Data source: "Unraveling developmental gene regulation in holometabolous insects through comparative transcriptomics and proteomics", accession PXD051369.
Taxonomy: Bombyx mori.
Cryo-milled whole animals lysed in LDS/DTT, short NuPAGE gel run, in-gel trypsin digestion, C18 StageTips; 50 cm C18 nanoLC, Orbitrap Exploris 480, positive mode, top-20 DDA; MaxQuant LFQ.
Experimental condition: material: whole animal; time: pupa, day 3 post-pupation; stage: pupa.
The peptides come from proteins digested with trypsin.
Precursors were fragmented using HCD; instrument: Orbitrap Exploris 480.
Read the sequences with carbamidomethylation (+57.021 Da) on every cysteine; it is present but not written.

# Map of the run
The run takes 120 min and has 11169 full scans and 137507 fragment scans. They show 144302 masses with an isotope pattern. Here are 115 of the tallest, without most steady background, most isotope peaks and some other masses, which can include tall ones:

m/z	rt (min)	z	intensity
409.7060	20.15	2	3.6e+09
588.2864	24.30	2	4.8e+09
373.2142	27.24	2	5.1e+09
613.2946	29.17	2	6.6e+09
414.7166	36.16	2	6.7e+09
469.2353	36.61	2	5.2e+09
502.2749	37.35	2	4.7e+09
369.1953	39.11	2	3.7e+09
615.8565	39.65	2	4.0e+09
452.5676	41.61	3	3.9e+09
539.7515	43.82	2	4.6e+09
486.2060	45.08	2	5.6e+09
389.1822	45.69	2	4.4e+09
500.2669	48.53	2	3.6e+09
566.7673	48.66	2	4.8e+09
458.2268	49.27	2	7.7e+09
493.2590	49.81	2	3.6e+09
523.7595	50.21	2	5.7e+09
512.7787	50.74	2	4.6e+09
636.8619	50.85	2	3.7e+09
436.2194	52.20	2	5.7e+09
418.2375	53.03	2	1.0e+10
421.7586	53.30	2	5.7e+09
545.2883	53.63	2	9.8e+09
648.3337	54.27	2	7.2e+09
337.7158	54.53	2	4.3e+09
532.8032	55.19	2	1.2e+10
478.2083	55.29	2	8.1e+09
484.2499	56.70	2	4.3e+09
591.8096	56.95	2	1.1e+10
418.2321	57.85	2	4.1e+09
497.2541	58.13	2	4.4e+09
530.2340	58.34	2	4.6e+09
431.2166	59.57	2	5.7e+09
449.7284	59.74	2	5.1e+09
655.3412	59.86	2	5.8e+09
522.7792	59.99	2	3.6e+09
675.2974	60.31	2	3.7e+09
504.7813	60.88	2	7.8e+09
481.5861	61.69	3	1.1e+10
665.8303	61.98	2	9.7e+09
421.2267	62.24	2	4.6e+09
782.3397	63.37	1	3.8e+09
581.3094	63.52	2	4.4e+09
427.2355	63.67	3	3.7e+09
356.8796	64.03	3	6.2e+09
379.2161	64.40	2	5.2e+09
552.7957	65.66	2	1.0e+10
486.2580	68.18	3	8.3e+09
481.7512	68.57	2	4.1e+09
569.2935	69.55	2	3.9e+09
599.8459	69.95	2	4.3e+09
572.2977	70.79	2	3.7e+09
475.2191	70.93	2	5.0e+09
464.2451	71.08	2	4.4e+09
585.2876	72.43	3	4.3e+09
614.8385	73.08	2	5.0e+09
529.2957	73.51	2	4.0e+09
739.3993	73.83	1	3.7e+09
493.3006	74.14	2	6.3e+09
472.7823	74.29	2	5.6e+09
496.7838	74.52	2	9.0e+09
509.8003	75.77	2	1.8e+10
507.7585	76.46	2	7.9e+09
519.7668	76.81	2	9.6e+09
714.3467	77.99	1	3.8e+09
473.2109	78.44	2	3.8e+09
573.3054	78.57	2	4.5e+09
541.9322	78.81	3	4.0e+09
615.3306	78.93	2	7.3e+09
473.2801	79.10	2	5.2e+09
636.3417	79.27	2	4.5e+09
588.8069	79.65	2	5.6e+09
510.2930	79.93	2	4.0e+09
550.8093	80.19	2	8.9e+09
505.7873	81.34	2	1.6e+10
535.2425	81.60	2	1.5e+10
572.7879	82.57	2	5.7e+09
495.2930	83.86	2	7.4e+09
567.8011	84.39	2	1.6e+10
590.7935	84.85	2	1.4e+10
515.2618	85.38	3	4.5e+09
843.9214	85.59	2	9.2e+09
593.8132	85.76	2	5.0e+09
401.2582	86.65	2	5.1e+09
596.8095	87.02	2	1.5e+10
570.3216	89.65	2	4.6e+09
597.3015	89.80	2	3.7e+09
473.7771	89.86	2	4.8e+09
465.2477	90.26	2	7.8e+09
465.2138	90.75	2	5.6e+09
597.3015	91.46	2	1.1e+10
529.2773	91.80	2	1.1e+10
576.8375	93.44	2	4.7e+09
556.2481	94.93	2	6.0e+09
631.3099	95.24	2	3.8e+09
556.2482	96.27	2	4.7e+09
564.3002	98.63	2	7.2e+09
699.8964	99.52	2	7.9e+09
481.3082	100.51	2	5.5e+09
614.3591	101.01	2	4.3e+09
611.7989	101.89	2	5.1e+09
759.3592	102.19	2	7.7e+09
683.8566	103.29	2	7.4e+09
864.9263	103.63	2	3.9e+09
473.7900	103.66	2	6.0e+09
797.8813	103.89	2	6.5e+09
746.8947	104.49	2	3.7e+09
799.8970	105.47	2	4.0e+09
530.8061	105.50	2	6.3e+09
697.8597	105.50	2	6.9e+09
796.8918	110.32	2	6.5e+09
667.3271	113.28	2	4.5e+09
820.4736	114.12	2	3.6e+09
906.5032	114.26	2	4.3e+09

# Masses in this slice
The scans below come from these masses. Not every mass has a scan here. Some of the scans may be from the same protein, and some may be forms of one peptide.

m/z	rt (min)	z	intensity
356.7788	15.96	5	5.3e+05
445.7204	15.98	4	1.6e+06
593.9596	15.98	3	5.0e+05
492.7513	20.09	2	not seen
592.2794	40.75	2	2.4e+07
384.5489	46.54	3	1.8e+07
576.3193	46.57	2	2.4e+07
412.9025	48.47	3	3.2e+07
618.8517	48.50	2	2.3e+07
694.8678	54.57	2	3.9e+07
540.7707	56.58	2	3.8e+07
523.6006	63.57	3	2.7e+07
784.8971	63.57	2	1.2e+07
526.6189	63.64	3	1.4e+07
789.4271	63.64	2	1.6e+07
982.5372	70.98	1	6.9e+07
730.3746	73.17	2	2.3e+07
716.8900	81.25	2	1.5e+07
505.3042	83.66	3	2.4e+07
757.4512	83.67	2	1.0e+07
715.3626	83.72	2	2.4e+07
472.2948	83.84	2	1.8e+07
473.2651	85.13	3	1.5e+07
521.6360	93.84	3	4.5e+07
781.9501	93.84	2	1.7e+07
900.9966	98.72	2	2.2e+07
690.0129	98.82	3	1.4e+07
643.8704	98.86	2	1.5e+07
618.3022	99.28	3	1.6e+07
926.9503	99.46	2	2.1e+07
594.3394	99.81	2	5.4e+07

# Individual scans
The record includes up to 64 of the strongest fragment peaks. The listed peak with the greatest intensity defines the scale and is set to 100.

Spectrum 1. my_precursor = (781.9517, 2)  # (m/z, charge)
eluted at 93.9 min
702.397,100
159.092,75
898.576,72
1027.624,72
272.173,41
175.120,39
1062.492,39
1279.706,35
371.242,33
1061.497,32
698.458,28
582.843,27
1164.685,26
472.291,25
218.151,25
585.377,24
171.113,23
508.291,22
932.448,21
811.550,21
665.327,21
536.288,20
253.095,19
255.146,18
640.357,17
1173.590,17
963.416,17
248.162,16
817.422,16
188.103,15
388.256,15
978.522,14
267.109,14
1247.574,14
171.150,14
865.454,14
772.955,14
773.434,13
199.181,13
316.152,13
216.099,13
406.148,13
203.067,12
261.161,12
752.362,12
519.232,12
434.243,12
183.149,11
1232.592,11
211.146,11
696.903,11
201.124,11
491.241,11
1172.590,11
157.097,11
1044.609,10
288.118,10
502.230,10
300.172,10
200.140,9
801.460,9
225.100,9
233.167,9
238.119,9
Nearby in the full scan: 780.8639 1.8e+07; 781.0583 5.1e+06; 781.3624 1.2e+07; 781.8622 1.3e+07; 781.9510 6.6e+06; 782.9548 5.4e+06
Assignment: GLIDHESLLITVPR
Confidence: near certain, 99%
Source protein: Microtubule-actin cross-linking factor 1 (A0A8R2M5C6)
Ions assigned:
* 175.120 = y_1
* 272.173 = y_2
* 371.242 = y_3
* 472.291 = y_4
* 585.377 = y_5
* 698.458 = y_6
* 811.550 = y_7
* 898.576 = y_8
* 1027.624 = y_9
* 1164.685 = y_10
* 582.843 = y_10^2
* 1279.706 = y_11
* 640.357 = y_11^2
* 696.903 = y_12^2
* 171.113 = b_2
* 536.288 = b_5
* 665.327 = b_6
* 752.362 = b_7
* 865.454 = b_8
* 978.522 = b_9
* 255.146 = y_2-NH3
* 508.291 = a_5
* 772.955 = prec-H2O^2
* 773.434 = prec-NH3^2
* 201.124 = SL internal
* 225.100 = DH-CO internal
* 253.095 = DH internal
* 267.109 = HE internal

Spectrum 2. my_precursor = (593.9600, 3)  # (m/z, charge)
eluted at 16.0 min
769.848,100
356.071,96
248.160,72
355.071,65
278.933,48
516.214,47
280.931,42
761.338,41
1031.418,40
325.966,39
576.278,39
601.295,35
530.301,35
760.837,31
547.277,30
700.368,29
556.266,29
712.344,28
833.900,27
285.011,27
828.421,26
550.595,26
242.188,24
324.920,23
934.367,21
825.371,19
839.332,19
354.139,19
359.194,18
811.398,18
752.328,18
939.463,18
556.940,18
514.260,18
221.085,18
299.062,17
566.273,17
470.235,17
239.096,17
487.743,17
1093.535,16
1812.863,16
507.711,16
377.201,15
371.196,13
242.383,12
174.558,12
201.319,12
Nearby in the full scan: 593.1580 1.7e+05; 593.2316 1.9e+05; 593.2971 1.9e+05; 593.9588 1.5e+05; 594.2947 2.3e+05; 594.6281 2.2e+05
Assignment: LKDNTDHQQVSHETK
Confidence: near certain, 99%
Source protein: Microtubule-actin cross-linking factor 1 (A0A8R2M5C6)
Ions assigned:
* 248.160 = y_2
* 377.201 = y_3
* 514.260 = y_4
* 601.295 = y_5
* 700.368 = y_6
* 828.421 = y_7
* 1093.535 = y_9
* 547.277 = y_9^2
* 712.344 = y_12^2
* 769.848 = y_13^2
* 833.900 = y_14^2
* 556.266 = y_14^3
* 242.188 = b_2
* 359.194 = y_3-H2O
* 811.398 = y_7-NH3
* 939.463 = y_8-NH3
* 470.235 = y_8-NH3^2
* 760.837 = y_13-H2O^2
* 761.338 = y_13-NH3^2
* 825.371 = y_14-NH3^2
* 354.139 = TDH internal

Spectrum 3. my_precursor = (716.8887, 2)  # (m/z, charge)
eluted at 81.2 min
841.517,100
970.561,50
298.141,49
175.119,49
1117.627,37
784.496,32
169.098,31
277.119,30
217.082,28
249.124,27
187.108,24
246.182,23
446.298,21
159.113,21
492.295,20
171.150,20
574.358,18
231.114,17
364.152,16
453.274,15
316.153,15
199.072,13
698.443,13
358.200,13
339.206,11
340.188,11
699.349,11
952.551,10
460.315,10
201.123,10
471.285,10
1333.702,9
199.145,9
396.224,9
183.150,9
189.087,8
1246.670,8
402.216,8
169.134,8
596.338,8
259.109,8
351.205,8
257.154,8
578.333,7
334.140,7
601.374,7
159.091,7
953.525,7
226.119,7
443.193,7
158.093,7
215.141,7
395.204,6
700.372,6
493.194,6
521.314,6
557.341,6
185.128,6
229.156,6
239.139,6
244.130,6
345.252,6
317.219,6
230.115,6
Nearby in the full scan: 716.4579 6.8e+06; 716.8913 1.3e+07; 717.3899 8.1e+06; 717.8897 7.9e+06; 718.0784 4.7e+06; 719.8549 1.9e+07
Assignment: VSEFEGPIQTVVK
Confidence: near certain, 99%
Source protein: Microtubule-actin cross-linking factor 1 (A0A8R2M5C6)
Ions assigned:
* 246.182 = y_2
* 345.252 = y_3
* 446.298 = y_4
* 574.358 = y_5
* 784.496 = y_7
* 841.517 = y_8
* 970.561 = y_9
* 1117.627 = y_10
* 1246.670 = y_11
* 1333.702 = y_12
* 187.108 = b_2
* 316.153 = b_3
* 229.156 = y_2-NH3
* 952.551 = y_9-H2O
* 953.525 = y_9-NH3
* 169.098 = b_2-H2O
* 298.141 = b_3-H2O
* 159.113 = a_2
* 171.150 = VV-CO internal
* 189.087 = SE-CO internal
* 199.072 = SE-H2O internal
* 199.145 = VV internal
* 201.123 = TV internal
* 217.082 = SE internal
* 230.115 = QT internal
* 249.124 = EF-CO internal
* 259.109 = EF-H2O internal
* 277.119 = EF internal
* 334.140 = FEG internal
* 339.206 = PIQ internal
* 364.152 = SEF internal
* 396.224 = GPIQ internal
* 493.194 = SEFE internal

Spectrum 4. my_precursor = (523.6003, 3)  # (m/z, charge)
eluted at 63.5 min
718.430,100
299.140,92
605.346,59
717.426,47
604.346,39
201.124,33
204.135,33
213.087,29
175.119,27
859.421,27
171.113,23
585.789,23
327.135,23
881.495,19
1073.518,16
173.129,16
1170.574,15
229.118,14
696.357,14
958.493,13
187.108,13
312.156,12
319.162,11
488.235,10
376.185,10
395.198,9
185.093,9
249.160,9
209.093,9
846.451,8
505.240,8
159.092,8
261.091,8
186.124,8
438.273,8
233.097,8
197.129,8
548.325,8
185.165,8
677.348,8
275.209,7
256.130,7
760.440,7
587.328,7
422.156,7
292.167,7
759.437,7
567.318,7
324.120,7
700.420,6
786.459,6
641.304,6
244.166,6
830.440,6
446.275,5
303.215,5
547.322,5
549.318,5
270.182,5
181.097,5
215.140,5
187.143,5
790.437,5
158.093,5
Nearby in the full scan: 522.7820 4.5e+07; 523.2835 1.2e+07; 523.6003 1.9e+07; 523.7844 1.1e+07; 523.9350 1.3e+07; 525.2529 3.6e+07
Assignment: GLVEPDVYEEYKK
Confidence: near certain, 99%
Source protein: Microtubule-actin cross-linking factor 1 (A0A8R2M5C6)
Ions assigned:
* 275.209 = y_2
* 438.273 = y_3
* 567.318 = y_4
* 696.357 = y_5
* 859.421 = y_6
* 958.493 = y_7
* 1073.518 = y_8
* 1170.574 = y_9
* 585.789 = y_9^2
* 171.113 = b_2
* 270.182 = b_3
* 641.304 = y_10-H2O^2

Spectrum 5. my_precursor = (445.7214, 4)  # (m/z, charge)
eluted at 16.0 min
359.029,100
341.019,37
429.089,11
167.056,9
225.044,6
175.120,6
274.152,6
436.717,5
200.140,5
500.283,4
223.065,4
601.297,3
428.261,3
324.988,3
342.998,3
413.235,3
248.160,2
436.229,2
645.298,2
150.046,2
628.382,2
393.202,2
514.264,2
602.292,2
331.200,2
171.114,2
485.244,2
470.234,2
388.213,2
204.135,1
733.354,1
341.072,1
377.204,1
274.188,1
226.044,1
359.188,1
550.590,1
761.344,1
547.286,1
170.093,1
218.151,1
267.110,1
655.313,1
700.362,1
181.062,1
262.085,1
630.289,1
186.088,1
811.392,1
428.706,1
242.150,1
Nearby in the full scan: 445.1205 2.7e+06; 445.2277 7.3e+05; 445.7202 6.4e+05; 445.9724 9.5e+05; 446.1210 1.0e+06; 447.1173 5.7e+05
The same neutral mass as scan 2, at another charge and at about the same time. The peaks in common include scan 2's y_2, y_3, y_4, y_5 and y_6.
Assignment: LKDNTDHQQVSHETK
Confidence: very likely, 90%
Source protein: Microtubule-actin cross-linking factor 1 (A0A8R2M5C6)
Ions assigned:
* 248.160 = y_2
* 377.204 = y_3
* 514.264 = y_4
* 601.297 = y_5
* 700.362 = y_6
* 655.313 = y_11^2
* 811.392 = y_7-NH3
* 470.234 = y_8-NH3^2

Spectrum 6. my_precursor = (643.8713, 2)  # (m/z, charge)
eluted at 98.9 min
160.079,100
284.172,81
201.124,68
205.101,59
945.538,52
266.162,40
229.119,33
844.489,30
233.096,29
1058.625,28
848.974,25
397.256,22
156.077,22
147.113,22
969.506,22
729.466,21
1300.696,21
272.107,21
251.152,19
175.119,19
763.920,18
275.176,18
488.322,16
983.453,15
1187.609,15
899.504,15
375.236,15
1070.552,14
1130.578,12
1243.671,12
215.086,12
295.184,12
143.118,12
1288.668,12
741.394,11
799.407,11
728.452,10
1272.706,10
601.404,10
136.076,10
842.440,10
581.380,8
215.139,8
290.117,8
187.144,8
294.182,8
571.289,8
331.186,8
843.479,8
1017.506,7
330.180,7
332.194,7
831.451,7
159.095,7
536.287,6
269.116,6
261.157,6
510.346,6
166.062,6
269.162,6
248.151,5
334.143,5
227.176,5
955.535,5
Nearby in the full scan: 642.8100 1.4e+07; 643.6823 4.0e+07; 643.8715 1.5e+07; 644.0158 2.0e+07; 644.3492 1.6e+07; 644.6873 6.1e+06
Assignment: DILTDQLITVR
Confidence: near certain, 99%
Source protein: Microtubule-actin cross-linking factor 1 (A0A8R2M5C6)
Ions assigned:
* 175.119 = y_1
* 375.236 = y_3
* 488.322 = y_4
* 601.404 = y_5
* 729.466 = y_6
* 844.489 = y_7
* 945.538 = y_8
* 1058.625 = y_9
* 229.119 = b_2
* 201.124 = a_2
Looks chimeric with: MTGIADRLDIDFAIIHK, 3+, precursor 643.68. Ions: y_1 147.113, b_2 233.096, y_2 284.172, b_3 290.117, y_3 397.256, y_5 581.380, y_6 728.452, y_7 843.479

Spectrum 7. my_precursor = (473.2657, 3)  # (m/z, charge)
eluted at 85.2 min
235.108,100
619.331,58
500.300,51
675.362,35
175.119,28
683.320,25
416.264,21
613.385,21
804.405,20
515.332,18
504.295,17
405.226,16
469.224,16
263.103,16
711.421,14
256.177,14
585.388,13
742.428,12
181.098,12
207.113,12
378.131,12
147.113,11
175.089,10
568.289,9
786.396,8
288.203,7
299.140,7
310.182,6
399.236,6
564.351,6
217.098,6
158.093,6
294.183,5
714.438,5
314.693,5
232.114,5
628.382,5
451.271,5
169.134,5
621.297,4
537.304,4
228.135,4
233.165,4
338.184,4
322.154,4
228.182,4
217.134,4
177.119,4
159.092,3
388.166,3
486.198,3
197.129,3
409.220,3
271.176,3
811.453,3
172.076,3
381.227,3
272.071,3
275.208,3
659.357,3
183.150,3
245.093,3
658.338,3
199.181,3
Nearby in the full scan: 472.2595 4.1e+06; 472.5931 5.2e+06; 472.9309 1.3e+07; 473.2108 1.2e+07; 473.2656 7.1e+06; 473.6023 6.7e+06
Assignment: RVPFLECVQLR picked at isotope +1
Confidence: near certain, 99%
Source protein: Microtubule-actin cross-linking factor 1 (A0A8R2M5C6)
Ions assigned:
* 175.119 = y_1
* 288.203 = y_2
* 416.264 = y_3
* 515.332 = y_4
* 675.362 = y_5
* 338.184 = y_5^2
* 804.405 = y_6
* 256.177 = b_2
* 177.119 = b_3^2
* 500.300 = b_4
* 613.385 = b_5
* 742.428 = b_6
* 158.093 = y_1-NH3
* 271.176 = y_2-NH3
* 399.236 = y_3-NH3
* 658.338 = y_5-NH3
* 786.396 = y_6-H2O
* 228.182 = a_2
* 585.388 = a_5
* 388.166 = CVQ internal

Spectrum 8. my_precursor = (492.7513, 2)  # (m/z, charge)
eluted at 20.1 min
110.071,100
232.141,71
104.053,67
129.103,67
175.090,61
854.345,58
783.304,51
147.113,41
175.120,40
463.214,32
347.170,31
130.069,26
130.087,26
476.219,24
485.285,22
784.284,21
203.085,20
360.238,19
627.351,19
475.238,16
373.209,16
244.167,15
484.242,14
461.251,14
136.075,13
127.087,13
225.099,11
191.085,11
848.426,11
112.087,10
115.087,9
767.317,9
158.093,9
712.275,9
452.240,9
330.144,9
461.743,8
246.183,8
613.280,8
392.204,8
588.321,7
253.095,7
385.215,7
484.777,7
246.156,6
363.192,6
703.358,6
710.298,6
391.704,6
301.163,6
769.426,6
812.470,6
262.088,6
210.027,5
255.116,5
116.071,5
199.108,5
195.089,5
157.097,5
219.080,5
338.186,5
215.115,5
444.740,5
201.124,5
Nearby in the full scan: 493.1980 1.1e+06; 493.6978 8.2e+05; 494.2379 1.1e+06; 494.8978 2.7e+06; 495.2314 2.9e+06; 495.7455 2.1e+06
Assignment: TTGHMVNPK
Confidence: near certain, 99%
Source protein: Microtubule-actin cross-linking factor 1 (A0A8R2M5C6)
Ions assigned:
* 147.113 = y_1
* 244.167 = y_2
* 588.321 = y_5
* 363.192 = y_6^2
* 391.704 = y_7^2
* 129.103 = y_1-H2O
* 130.087 = y_1-NH3
* 484.242 = prec-NH3^2
* 104.053 = imm M
* 110.071 = imm H

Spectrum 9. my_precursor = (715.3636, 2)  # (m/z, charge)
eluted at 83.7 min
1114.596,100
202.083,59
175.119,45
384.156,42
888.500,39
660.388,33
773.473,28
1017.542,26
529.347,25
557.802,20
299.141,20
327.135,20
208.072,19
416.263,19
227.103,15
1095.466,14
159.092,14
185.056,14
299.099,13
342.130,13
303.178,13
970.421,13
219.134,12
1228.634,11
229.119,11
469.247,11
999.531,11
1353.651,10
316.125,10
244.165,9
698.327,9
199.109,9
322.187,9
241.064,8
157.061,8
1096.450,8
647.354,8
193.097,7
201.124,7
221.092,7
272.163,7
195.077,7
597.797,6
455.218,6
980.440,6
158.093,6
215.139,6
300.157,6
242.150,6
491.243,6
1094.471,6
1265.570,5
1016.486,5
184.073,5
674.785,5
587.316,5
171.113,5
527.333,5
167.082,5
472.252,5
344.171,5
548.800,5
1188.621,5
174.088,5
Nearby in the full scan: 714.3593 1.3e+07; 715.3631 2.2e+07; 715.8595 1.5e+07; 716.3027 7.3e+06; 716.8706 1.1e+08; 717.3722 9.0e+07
Assignment: SNNPEDLMLLQR
Confidence: very likely, 90%
Source protein: Microtubule-actin cross-linking factor 1 (A0A8R2M5C6)
Ions assigned:
* 175.119 = y_1
* 303.178 = y_2
* 416.263 = y_3
* 529.347 = y_4
* 660.388 = y_5
* 773.473 = y_6
* 888.500 = y_7
* 1017.542 = y_8
* 1114.596 = y_9
* 557.802 = y_9^2
* 1228.634 = y_10
* 202.083 = b_2
* 316.125 = b_3
* 158.093 = y_1-NH3
* 999.531 = y_8-H2O
* 548.800 = y_9-H2O^2
* 184.073 = b_2-H2O
* 185.056 = b_2-NH3
* 299.099 = b_3-NH3
* 174.088 = a_2
* 199.109 = PE-CO internal
* 201.124 = DL-CO internal
* 227.103 = PE internal
* 229.119 = DL internal
* 242.150 = LQ internal
* 342.130 = PED internal
* 455.218 = PEDL internal

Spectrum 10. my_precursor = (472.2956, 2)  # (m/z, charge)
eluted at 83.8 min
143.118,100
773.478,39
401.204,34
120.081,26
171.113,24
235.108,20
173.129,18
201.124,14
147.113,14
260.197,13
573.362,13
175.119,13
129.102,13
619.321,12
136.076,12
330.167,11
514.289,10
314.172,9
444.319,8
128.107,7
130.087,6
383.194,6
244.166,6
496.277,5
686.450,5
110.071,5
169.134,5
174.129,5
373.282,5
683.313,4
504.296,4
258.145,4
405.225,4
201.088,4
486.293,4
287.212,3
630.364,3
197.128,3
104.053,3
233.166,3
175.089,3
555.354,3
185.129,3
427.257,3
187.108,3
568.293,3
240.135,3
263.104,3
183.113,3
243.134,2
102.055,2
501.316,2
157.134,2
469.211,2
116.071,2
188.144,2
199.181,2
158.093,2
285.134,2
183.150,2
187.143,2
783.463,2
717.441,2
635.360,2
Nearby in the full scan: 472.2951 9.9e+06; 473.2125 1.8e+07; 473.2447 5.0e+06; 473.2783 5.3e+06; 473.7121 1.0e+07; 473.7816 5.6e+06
Assignment: AVSIEAIIK
Confidence: near certain, 99%
Source protein: Microtubule-actin cross-linking factor 1 (A0A8R2M5C6)
Ions assigned:
* 147.113 = y_1
* 260.197 = y_2
* 373.282 = y_3
* 444.319 = y_4
* 573.362 = y_5
* 686.450 = y_6
* 773.478 = y_7
* 171.113 = b_2
* 258.145 = b_3
* 129.102 = y_1-H2O
* 130.087 = y_1-NH3
* 555.354 = y_5-H2O
* 240.135 = b_3-H2O
* 143.118 = a_2
* 157.134 = AI-CO internal
* 173.129 = SI-CO internal
* 183.113 = SI-H2O internal
* 185.129 = AI internal
* 187.108 = VS internal
* 201.088 = EA internal
* 201.124 = SI internal
* 243.134 = IE internal
* 314.172 = IEA internal
* 330.167 = SIE internal
* 401.204 = SIEA internal
* 427.257 = IEAI internal
* 102.055 = imm E

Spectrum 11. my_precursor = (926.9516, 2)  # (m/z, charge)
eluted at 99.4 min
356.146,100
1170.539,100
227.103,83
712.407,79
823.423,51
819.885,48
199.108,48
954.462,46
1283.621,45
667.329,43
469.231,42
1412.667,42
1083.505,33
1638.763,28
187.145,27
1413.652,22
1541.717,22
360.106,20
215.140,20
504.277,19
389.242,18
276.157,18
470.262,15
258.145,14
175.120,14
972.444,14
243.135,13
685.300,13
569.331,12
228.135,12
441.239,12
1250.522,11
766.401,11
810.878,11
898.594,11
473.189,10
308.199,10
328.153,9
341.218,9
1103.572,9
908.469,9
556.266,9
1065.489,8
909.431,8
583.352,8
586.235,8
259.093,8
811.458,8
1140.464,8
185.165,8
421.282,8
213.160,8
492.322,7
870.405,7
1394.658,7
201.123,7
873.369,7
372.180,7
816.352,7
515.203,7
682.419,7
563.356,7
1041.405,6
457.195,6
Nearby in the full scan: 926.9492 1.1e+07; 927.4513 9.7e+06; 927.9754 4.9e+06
Assignment: LTPEELSEMGVYDIEK
Confidence: near certain, 99%
Source protein: Microtubule-actin cross-linking factor 1 (A0A8R2M5C6)
Ions assigned:
* 276.157 = y_2
* 389.242 = y_3
* 667.329 = y_5
* 766.401 = y_6
* 823.423 = y_7
* 954.462 = y_8
* 1083.505 = y_9
* 1170.539 = y_10
* 1283.621 = y_11
* 1412.667 = y_12
* 1541.717 = y_13
* 1638.763 = y_14
* 819.885 = y_14^2
* 870.405 = y_15^2
* 215.140 = b_2
* 441.239 = b_4
* 258.145 = y_2-H2O
* 1065.489 = y_9-H2O
* 1394.658 = y_12-H2O
* 810.878 = y_14-H2O^2
* 187.145 = a_2
* 199.108 = TP internal
* 201.123 = LS internal
* 227.103 = PE internal
* 243.135 = EL internal
* 259.093 = EE internal
* 328.153 = TPE internal
* 356.146 = PEE internal
* 372.180 = EEL internal
* 457.195 = TPEE internal
* 469.231 = PEEL internal
* 556.266 = PEELS internal

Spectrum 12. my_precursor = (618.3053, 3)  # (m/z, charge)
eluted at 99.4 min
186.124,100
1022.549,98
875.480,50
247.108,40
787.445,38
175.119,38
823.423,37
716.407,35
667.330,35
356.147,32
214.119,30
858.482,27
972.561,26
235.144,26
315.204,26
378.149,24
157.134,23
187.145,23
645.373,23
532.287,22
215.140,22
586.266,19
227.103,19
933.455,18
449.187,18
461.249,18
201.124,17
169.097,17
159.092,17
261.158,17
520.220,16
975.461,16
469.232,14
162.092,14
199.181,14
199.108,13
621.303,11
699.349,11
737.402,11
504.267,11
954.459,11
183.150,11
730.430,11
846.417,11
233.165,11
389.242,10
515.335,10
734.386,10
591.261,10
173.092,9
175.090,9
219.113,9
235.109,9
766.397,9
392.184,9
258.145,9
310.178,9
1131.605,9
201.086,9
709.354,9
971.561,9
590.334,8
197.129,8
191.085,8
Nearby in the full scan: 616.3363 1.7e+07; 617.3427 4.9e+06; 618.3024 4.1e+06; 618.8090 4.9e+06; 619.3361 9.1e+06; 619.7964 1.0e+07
Same neutral mass as scan 11, in a different charge state and at about the same time. Recurring here: that scan's b_2, y_3, y_5, y_6, y_7 and y_8.
Assignment: LTPEELSEMGVYDIEK
Confidence: very likely, 90%
Source protein: Microtubule-actin cross-linking factor 1 (A0A8R2M5C6)
Ions assigned:
* 389.242 = y_3
* 504.267 = y_4
* 667.330 = y_5
* 766.397 = y_6
* 823.423 = y_7
* 954.459 = y_8
* 215.140 = b_2
* 258.145 = y_2-H2O
* 197.129 = b_2-H2O
* 187.145 = a_2

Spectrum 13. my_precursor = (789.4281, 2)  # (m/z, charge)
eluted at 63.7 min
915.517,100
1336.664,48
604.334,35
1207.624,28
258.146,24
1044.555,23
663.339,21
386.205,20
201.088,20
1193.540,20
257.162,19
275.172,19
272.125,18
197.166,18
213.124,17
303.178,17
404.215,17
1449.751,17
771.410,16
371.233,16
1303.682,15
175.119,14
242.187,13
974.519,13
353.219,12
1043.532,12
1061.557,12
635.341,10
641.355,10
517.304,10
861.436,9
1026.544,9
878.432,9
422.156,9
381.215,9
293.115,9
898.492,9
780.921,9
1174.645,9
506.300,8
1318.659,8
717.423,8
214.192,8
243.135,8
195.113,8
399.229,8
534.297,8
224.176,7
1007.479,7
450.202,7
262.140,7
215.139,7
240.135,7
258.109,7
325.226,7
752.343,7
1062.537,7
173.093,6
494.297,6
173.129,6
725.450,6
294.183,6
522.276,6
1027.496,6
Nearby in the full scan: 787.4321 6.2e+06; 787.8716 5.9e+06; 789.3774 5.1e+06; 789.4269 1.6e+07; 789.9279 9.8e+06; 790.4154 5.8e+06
Assignment: KIEYEPTISIEQK
Confidence: near certain, 99%
Source protein: Microtubule-actin cross-linking factor 1 (A0A8R2M5C6)
Ions assigned:
* 275.172 = y_2
* 404.215 = y_3
* 517.304 = y_4
* 604.334 = y_5
* 717.423 = y_6
* 915.517 = y_8
* 1044.555 = y_9
* 1207.624 = y_10
* 1336.664 = y_11
* 1449.751 = y_12
* 242.187 = b_2
* 371.233 = b_3
* 534.297 = b_4
* 663.339 = b_5
* 861.436 = b_7
* 974.519 = b_8
* 1061.557 = b_9
* 1174.645 = b_10
* 1303.682 = b_11
* 257.162 = y_2-H2O
* 258.146 = y_2-NH3
* 386.205 = y_3-H2O
* 898.492 = y_8-NH3
* 1026.544 = y_9-H2O
* 1318.659 = y_11-H2O
* 224.176 = b_2-H2O
* 353.219 = b_3-H2O
* 1043.532 = b_9-H2O
* 522.276 = b_9-H2O^2
* 214.192 = a_2
* 506.300 = a_4
* 635.341 = a_5
* 780.921 = prec-NH3^2
* 215.139 = TI internal
* 243.135 = IE internal
* 258.109 = EQ internal
* 293.115 = EY internal
* 422.156 = EYE internal
* 641.355 = PTISIE internal

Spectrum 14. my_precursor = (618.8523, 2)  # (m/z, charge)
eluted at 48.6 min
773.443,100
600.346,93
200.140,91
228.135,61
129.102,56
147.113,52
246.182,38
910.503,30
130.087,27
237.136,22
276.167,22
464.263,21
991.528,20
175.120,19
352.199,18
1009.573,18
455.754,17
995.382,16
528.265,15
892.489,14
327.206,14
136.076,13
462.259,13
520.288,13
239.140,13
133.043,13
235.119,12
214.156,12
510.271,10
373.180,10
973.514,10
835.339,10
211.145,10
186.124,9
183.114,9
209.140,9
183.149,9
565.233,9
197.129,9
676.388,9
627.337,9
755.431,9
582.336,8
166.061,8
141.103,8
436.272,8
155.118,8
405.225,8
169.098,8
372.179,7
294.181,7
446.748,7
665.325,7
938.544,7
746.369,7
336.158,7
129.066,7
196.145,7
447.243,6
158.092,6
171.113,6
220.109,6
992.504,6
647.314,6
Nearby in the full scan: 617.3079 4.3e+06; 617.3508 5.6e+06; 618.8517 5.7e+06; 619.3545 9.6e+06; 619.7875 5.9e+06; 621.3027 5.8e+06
Assignment: NIVHPTISEVK
Confidence: near certain, 99%
Source protein: Microtubule-actin cross-linking factor 1 (A0A8R2M5C6)
Ions assigned:
* 147.113 = y_1
* 246.182 = y_2
* 462.259 = y_4
* 676.388 = y_6
* 773.443 = y_7
* 910.503 = y_8
* 455.754 = y_8^2
* 1009.573 = y_9
* 228.135 = b_2
* 327.206 = b_3
* 464.263 = b_4
* 991.528 = b_9
* 129.102 = y_1-H2O
* 130.087 = y_1-NH3
* 755.431 = y_7-H2O
* 892.489 = y_8-H2O
* 446.748 = y_8-H2O^2
* 973.514 = b_9-H2O
* 200.140 = a_2
* 436.272 = a_4
* 209.140 = VH-CO internal
* 235.119 = HP internal
* 237.136 = VH internal
* 528.265 = PTISE internal
* 627.337 = PTISEV internal

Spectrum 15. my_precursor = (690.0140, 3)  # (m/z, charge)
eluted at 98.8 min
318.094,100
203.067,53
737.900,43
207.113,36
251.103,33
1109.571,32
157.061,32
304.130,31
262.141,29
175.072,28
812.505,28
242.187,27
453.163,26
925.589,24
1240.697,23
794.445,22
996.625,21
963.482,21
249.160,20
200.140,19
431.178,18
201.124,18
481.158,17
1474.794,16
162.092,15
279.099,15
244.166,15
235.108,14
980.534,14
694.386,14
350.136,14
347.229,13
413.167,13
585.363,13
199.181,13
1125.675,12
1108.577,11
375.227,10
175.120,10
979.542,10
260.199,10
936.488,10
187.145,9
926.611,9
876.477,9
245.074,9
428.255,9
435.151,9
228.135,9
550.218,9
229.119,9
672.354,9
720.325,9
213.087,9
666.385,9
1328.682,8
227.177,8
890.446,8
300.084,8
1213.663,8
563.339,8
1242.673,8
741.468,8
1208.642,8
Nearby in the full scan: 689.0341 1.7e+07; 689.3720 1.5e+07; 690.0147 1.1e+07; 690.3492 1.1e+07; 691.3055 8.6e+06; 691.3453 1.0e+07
Assignment: SDDYISFDEAIARPIIDK
Confidence: near certain, 99%
Source protein: Microtubule-actin cross-linking factor 1 (A0A8R2M5C6)
Ions assigned:
* 262.141 = y_2
* 375.227 = y_3
* 585.363 = y_5
* 741.468 = y_6
* 812.505 = y_7
* 925.589 = y_8
* 996.625 = y_9
* 1125.675 = y_10
* 563.339 = y_10^2
* 1240.697 = y_11
* 694.386 = y_12^2
* 1474.794 = y_13
* 737.900 = y_13^2
* 794.445 = y_14^2
* 203.067 = b_2
* 318.094 = b_3
* 481.158 = b_4
* 300.084 = b_3-H2O
* 175.072 = a_2
* 453.163 = a_4
* 199.181 = II-CO internal
* 201.124 = IS internal
* 207.113 = SF-CO internal
* 227.177 = II internal
* 229.119 = ID internal
* 235.108 = SF internal
* 251.103 = DY-CO internal
* 279.099 = DY internal
* 350.136 = SFD internal

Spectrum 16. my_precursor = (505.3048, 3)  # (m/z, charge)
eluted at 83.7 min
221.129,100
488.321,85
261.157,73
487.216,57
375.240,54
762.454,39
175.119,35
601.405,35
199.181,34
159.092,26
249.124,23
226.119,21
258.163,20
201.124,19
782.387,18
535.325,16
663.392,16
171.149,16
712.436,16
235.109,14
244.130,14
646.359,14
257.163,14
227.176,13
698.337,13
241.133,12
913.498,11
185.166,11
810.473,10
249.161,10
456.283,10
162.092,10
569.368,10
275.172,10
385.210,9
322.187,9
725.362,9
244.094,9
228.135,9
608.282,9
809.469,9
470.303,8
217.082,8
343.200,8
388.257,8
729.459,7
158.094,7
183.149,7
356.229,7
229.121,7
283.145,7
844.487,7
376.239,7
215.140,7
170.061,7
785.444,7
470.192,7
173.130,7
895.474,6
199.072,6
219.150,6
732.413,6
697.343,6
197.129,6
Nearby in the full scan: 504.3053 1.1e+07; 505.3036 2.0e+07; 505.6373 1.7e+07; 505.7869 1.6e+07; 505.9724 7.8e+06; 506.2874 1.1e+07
Against scan 6, the neutral mass is about 227.16 Da heavier. Recurring here: scan 6's y_1, y_3, y_4, y_5, y_6 and y_7. Moved by the same mass: scan 6's b_2 to 456.283 (b_4 here).
Assignment: VKDILTDQLITVR
Confidence: near certain, 99%
Source protein: Microtubule-actin cross-linking factor 1 (A0A8R2M5C6)
Ions assigned:
* 175.119 = y_1
* 375.240 = y_3
* 488.321 = y_4
* 601.405 = y_5
* 729.459 = y_6
* 844.487 = y_7
* 343.200 = b_3
* 456.283 = b_4
* 569.368 = b_5
* 785.444 = b_7
* 913.498 = b_8
* 158.094 = y_1-NH3
* 257.163 = y_2-NH3
* 712.436 = y_6-NH3
* 356.229 = y_6-H2O^2

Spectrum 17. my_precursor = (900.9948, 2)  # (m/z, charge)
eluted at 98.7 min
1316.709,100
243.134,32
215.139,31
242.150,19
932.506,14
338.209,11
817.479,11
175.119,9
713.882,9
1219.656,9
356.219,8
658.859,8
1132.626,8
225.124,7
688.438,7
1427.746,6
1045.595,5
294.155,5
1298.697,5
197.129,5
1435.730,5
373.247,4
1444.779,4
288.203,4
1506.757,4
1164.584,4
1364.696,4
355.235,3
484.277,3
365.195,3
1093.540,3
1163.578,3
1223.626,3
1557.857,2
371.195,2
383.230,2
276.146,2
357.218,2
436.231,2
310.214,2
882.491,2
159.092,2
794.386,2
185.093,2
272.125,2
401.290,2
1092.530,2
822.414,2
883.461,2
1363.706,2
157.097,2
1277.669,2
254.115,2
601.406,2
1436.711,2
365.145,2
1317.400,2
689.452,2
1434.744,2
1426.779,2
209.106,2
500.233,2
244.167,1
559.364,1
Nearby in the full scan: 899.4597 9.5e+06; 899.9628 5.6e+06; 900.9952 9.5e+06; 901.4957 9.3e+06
Assignment: EILQPSSIDESSLIIR picked at isotope +1
Confidence: near certain, 99%
Source protein: Microtubule-actin cross-linking factor 1 (A0A8R2M5C6)
Ions assigned:
* 175.119 = y_1
* 288.203 = y_2
* 401.290 = y_3
* 601.406 = y_5
* 688.438 = y_6
* 817.479 = y_7
* 932.506 = y_8
* 1045.595 = y_9
* 1132.626 = y_10
* 1219.656 = y_11
* 1316.709 = y_12
* 658.859 = y_12^2
* 1444.779 = y_13
* 1557.857 = y_14
* 243.134 = b_2
* 356.219 = b_3
* 484.277 = b_4
* 1298.697 = y_12-H2O
* 1427.746 = y_13-NH3
* 713.882 = y_13-H2O^2
* 225.124 = b_2-H2O
* 338.209 = b_3-H2O
* 215.139 = a_2
* 157.097 = PS-CO internal
* 185.093 = PS internal
* 242.150 = LQ internal
* 254.115 = PSS-H2O internal
* 272.125 = PSS internal
* 355.235 = ILQ internal
* 500.233 = PSSID internal

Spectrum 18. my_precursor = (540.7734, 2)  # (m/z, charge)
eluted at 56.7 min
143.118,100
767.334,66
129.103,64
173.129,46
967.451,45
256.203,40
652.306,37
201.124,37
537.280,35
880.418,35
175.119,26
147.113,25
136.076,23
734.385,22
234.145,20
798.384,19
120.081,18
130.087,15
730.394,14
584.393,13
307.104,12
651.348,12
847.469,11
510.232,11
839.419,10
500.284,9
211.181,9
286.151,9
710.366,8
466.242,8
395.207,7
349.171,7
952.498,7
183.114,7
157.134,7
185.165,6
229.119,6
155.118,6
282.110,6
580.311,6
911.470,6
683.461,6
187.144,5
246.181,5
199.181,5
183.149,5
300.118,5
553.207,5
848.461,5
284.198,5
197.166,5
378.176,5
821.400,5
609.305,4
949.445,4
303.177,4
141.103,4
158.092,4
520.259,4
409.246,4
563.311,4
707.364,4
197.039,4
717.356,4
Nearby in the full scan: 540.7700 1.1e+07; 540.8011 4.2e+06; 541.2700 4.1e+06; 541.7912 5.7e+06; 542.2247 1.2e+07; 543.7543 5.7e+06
Assignment: LSIDDAYQR
Confidence: very likely, 90%
Source protein: Microtubule-actin cross-linking factor 1 (A0A8R2M5C6)
Ions assigned:
* 175.119 = y_1
* 303.177 = y_2
* 466.242 = y_3
* 537.280 = y_4
* 652.306 = y_5
* 767.334 = y_6
* 880.418 = y_7
* 967.451 = y_8
* 201.124 = b_2
* 158.092 = y_1-NH3
* 286.151 = y_2-NH3
* 949.445 = y_8-H2O
* 183.114 = b_2-H2O
* 173.129 = a_2
* 229.119 = ID internal
* 136.076 = imm Y

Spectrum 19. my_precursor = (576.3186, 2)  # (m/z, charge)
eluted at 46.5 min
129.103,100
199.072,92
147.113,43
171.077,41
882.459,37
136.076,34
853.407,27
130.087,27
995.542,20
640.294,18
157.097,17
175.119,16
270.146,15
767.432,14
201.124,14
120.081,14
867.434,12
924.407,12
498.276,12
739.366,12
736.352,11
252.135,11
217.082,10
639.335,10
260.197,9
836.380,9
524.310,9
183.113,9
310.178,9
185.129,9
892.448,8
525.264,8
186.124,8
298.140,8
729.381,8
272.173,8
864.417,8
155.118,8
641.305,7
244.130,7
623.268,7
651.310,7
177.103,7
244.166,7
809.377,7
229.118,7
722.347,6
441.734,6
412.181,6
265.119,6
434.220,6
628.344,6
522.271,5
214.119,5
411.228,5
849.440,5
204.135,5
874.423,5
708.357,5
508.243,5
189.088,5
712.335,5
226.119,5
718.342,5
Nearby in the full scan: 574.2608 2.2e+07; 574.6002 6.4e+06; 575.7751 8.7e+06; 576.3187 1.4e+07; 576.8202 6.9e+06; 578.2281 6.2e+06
Assignment: GVIDKDTYIK
Confidence: near certain, 99%
Source protein: Microtubule-actin cross-linking factor 1 (A0A8R2M5C6)
Ions assigned:
* 147.113 = y_1
* 260.197 = y_2
* 524.310 = y_4
* 639.335 = y_5
* 767.432 = y_6
* 882.459 = y_7
* 441.734 = y_7^2
* 995.542 = y_8
* 498.276 = y_8^2
* 157.097 = b_2
* 729.381 = b_7
* 892.448 = b_8
* 130.087 = y_1-NH3
* 129.103 = a_2
* 189.088 = DT-CO internal
* 199.072 = DT-H2O internal
* 217.082 = DT internal
* 244.130 = DK internal
* 265.119 = TY internal
* 508.243 = KDTY internal
* 136.076 = imm Y
Looks chimeric with: EVDSAEAFER, 2+, precursor 576.76. Ions: y_1 175.119, b_2 229.118, y_4 522.271, y_5 651.310, y_6 722.347, y_7 809.377, y_8 924.407

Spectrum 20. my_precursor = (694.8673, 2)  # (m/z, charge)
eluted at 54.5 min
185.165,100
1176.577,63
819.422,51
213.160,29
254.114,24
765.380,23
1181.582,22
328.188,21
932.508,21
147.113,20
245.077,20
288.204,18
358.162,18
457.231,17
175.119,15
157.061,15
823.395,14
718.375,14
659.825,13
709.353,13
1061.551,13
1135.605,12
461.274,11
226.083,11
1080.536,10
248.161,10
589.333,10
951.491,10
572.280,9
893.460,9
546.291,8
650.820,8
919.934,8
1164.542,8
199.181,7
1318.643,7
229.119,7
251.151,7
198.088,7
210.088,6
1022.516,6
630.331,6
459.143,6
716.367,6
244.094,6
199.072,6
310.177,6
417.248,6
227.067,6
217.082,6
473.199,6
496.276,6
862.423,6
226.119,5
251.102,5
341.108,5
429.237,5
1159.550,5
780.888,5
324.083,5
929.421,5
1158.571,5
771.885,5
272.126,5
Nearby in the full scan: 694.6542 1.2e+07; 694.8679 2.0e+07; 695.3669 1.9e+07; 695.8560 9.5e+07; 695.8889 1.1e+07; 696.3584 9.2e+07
Assignment: VIDEITEQNVTK
Confidence: near certain, 99%
Source protein: Microtubule-actin cross-linking factor 1 (A0A8R2M5C6)
Ions assigned:
* 147.113 = y_1
* 248.161 = y_2
* 461.274 = y_4
* 589.333 = y_5
* 718.375 = y_6
* 819.422 = y_7
* 932.508 = y_8
* 1061.551 = y_9
* 1176.577 = y_10
* 213.160 = b_2
* 328.188 = b_3
* 457.231 = b_4
* 1158.571 = y_10-H2O
* 1159.550 = y_10-NH3
* 310.177 = b_3-H2O
* 185.165 = a_2
* 429.237 = a_4
* 217.082 = DE-CO internal
* 227.067 = DE-H2O internal
* 229.119 = ID internal
* 245.077 = DE internal
* 358.162 = IDE internal
* 473.199 = TEQN internal

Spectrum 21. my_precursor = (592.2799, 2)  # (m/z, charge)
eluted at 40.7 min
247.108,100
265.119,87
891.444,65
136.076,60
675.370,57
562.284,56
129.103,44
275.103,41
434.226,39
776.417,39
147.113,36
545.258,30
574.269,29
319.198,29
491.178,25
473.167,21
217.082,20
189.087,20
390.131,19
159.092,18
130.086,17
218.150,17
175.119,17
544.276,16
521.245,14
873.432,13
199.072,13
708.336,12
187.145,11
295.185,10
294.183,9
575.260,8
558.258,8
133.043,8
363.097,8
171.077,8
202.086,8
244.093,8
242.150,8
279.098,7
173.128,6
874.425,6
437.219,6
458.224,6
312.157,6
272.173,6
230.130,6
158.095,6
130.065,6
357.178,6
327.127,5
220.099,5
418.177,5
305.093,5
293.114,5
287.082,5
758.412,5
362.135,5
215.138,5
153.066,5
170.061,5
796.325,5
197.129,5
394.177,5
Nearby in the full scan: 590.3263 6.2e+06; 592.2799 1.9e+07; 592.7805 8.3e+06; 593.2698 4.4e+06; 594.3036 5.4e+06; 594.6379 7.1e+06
Assignment: EYDTLQDTAK
Confidence: near certain, 99%
Source protein: Microtubule-actin cross-linking factor 1 (A0A8R2M5C6)
Ions assigned:
* 147.113 = y_1
* 218.150 = y_2
* 319.198 = y_3
* 434.226 = y_4
* 562.284 = y_5
* 675.370 = y_6
* 776.417 = y_7
* 891.444 = y_8
* 293.114 = b_2
* 129.103 = y_1-H2O
* 130.086 = y_1-NH3
* 544.276 = y_5-H2O
* 545.258 = y_5-NH3
* 758.412 = y_7-H2O
* 873.432 = y_8-H2O
* 874.425 = y_8-NH3
* 437.219 = y_8-H2O^2
* 275.103 = b_2-H2O
* 390.131 = b_3-H2O
* 491.178 = b_4-H2O
* 265.119 = a_2
* 187.145 = TL-CO internal
* 189.087 = DT-CO internal
* 197.129 = TL-H2O internal
* 199.072 = DT-H2O internal
* 215.138 = TL internal
* 217.082 = DT internal
* 242.150 = LQ internal
* 244.093 = QD internal
* 279.098 = YD internal
* 357.178 = LQD internal
* 458.224 = DTLQ internal
* 136.076 = imm Y

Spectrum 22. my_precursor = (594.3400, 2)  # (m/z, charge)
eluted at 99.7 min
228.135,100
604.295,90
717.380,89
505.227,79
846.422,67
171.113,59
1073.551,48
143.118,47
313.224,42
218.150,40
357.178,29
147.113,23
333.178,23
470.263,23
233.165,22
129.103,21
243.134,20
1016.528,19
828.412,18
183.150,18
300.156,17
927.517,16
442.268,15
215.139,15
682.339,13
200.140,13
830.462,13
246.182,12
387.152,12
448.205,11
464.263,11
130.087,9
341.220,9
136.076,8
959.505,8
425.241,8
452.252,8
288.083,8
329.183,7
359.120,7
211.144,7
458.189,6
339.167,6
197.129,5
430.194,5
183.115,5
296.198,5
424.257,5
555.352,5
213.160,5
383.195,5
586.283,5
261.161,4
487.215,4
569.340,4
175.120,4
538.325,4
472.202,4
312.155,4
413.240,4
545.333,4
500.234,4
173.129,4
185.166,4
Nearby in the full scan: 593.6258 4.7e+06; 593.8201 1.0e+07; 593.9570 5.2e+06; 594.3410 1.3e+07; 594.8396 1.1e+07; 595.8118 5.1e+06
Assignment: FLPLGDALDVK
Confidence: near certain, 99%
Source protein: Microtubule-actin cross-linking factor 1 (A0A8R2M5C6)
Ions assigned:
* 147.113 = y_1
* 246.182 = y_2
* 545.333 = y_5
* 717.380 = y_7
* 830.462 = y_8
* 927.517 = y_9
* 464.263 = y_9^2
* 261.161 = b_2
* 129.103 = y_1-H2O
* 130.087 = y_1-NH3
* 233.165 = a_2

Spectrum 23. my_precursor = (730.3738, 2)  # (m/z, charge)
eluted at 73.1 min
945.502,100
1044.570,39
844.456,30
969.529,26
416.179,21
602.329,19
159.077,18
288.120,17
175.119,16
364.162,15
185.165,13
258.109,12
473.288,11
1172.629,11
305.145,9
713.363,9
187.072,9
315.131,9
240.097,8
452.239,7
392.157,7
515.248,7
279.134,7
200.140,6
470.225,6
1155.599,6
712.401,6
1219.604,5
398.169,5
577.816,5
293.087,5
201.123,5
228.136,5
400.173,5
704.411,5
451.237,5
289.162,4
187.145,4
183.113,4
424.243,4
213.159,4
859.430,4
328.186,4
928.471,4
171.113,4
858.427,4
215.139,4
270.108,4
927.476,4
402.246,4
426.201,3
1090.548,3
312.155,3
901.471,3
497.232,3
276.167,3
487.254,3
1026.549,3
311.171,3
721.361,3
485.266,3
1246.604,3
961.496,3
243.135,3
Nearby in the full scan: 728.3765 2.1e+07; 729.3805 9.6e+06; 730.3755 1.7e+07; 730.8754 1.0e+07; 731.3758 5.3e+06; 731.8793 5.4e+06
Assignment: TGEQVTLEEALNR
Confidence: near certain, 99%
Source protein: Microtubule-actin cross-linking factor 1 (A0A8R2M5C6)
Ions assigned:
* 175.119 = y_1
* 289.162 = y_2
* 402.246 = y_3
* 473.288 = y_4
* 602.329 = y_5
* 844.456 = y_7
* 945.502 = y_8
* 1044.570 = y_9
* 1172.629 = y_10
* 159.077 = b_2
* 288.120 = b_3
* 416.179 = b_4
* 515.248 = b_5
* 858.427 = b_8
* 713.363 = y_6-H2O
* 928.471 = y_8-NH3
* 1155.599 = y_10-NH3
* 577.816 = y_10-H2O^2
* 270.108 = b_3-H2O
* 398.169 = b_4-H2O
* 497.232 = b_5-H2O
* 487.254 = a_5
* 183.113 = VT-H2O internal
* 187.072 = GE internal
* 187.145 = TL-CO internal
* 200.140 = QV-CO internal
* 201.123 = VT internal
* 215.139 = TL internal
* 228.136 = QV internal
* 240.097 = EQ-H2O internal
* 243.135 = LE internal
* 258.109 = EQ internal
* 315.131 = GEQ internal
* 859.430 = b_8 13C

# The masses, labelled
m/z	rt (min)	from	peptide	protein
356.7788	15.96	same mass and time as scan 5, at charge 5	LKDNTDHQQVSHETK	Microtubule-actin cross-linking factor 1 (A0A8R2M5C6)
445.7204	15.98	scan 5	LKDNTDHQQVSHETK	Microtubule-actin cross-linking factor 1 (A0A8R2M5C6)
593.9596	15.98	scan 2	LKDNTDHQQVSHETK	Microtubule-actin cross-linking factor 1 (A0A8R2M5C6)
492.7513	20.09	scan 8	TTGHMVNPK	Microtubule-actin cross-linking factor 1 (A0A8R2M5C6)
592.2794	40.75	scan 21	EYDTLQDTAK	Microtubule-actin cross-linking factor 1 (A0A8R2M5C6)
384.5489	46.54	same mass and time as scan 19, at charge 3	GVIDKDTYIK	Microtubule-actin cross-linking factor 1 (A0A8R2M5C6)
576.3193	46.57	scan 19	GVIDKDTYIK	Microtubule-actin cross-linking factor 1 (A0A8R2M5C6)
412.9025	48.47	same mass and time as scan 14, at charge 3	NIVHPTISEVK	Microtubule-actin cross-linking factor 1 (A0A8R2M5C6)
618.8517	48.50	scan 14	NIVHPTISEVK	Microtubule-actin cross-linking factor 1 (A0A8R2M5C6)
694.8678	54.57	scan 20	VIDEITEQNVTK	Microtubule-actin cross-linking factor 1 (A0A8R2M5C6)
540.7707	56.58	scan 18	LSIDDAYQR	Microtubule-actin cross-linking factor 1 (A0A8R2M5C6)
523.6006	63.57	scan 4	GLVEPDVYEEYKK	Microtubule-actin cross-linking factor 1 (A0A8R2M5C6)
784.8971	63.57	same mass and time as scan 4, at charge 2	GLVEPDVYEEYKK	Microtubule-actin cross-linking factor 1 (A0A8R2M5C6)
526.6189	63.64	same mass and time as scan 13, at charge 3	KIEYEPTISIEQK	Microtubule-actin cross-linking factor 1 (A0A8R2M5C6)
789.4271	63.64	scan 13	KIEYEPTISIEQK	Microtubule-actin cross-linking factor 1 (A0A8R2M5C6)
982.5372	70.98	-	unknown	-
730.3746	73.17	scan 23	TGEQVTLEEALNR	Microtubule-actin cross-linking factor 1 (A0A8R2M5C6)
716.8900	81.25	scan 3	VSEFEGPIQTVVK	Microtubule-actin cross-linking factor 1 (A0A8R2M5C6)
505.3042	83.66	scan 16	VKDILTDQLITVR	Microtubule-actin cross-linking factor 1 (A0A8R2M5C6)
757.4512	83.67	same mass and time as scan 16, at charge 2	VKDILTDQLITVR	Microtubule-actin cross-linking factor 1 (A0A8R2M5C6)
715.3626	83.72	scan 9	SNNPEDLMLLQR	Microtubule-actin cross-linking factor 1 (A0A8R2M5C6)
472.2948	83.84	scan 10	AVSIEAIIK	Microtubule-actin cross-linking factor 1 (A0A8R2M5C6)
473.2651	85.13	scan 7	RVPFLECVQLR picked at isotope +1	Microtubule-actin cross-linking factor 1 (A0A8R2M5C6)
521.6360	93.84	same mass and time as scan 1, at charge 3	GLIDHESLLITVPR	Microtubule-actin cross-linking factor 1 (A0A8R2M5C6)
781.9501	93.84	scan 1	GLIDHESLLITVPR	Microtubule-actin cross-linking factor 1 (A0A8R2M5C6)
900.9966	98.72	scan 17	EILQPSSIDESSLIIR picked at isotope +1	Microtubule-actin cross-linking factor 1 (A0A8R2M5C6)
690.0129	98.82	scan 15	SDDYISFDEAIARPIIDK	Microtubule-actin cross-linking factor 1 (A0A8R2M5C6)
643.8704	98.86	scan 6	DILTDQLITVR	Microtubule-actin cross-linking factor 1 (A0A8R2M5C6)
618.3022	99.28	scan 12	LTPEELSEMGVYDIEK	Microtubule-actin cross-linking factor 1 (A0A8R2M5C6)
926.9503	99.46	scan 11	LTPEELSEMGVYDIEK	Microtubule-actin cross-linking factor 1 (A0A8R2M5C6)
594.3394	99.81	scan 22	FLPLGDALDVK	Microtubule-actin cross-linking factor 1 (A0A8R2M5C6)

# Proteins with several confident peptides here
- Scans 1, 2, 3, 4, 5, 6, 7, 8, 9, 10, 11, 12, 13, 14, 15, 16, 17, 18, 19, 20, 21, 22 and 23: 21 peptides of Microtubule-actin cross-linking factor 1 (A0A8R2M5C6). These scans cover residues 3749-3770, 3791-3806, 3825-3837, 3844-3853, 3943-3957, 3982-3991, 3998-4009, 4042-4067, 4086-4097, 4179-4194, 4232-4258, 4262-4272, 4323-4336, 4385-4393, 4404-4416, 4422-4432 and 4439-4449 of its 9504 residues.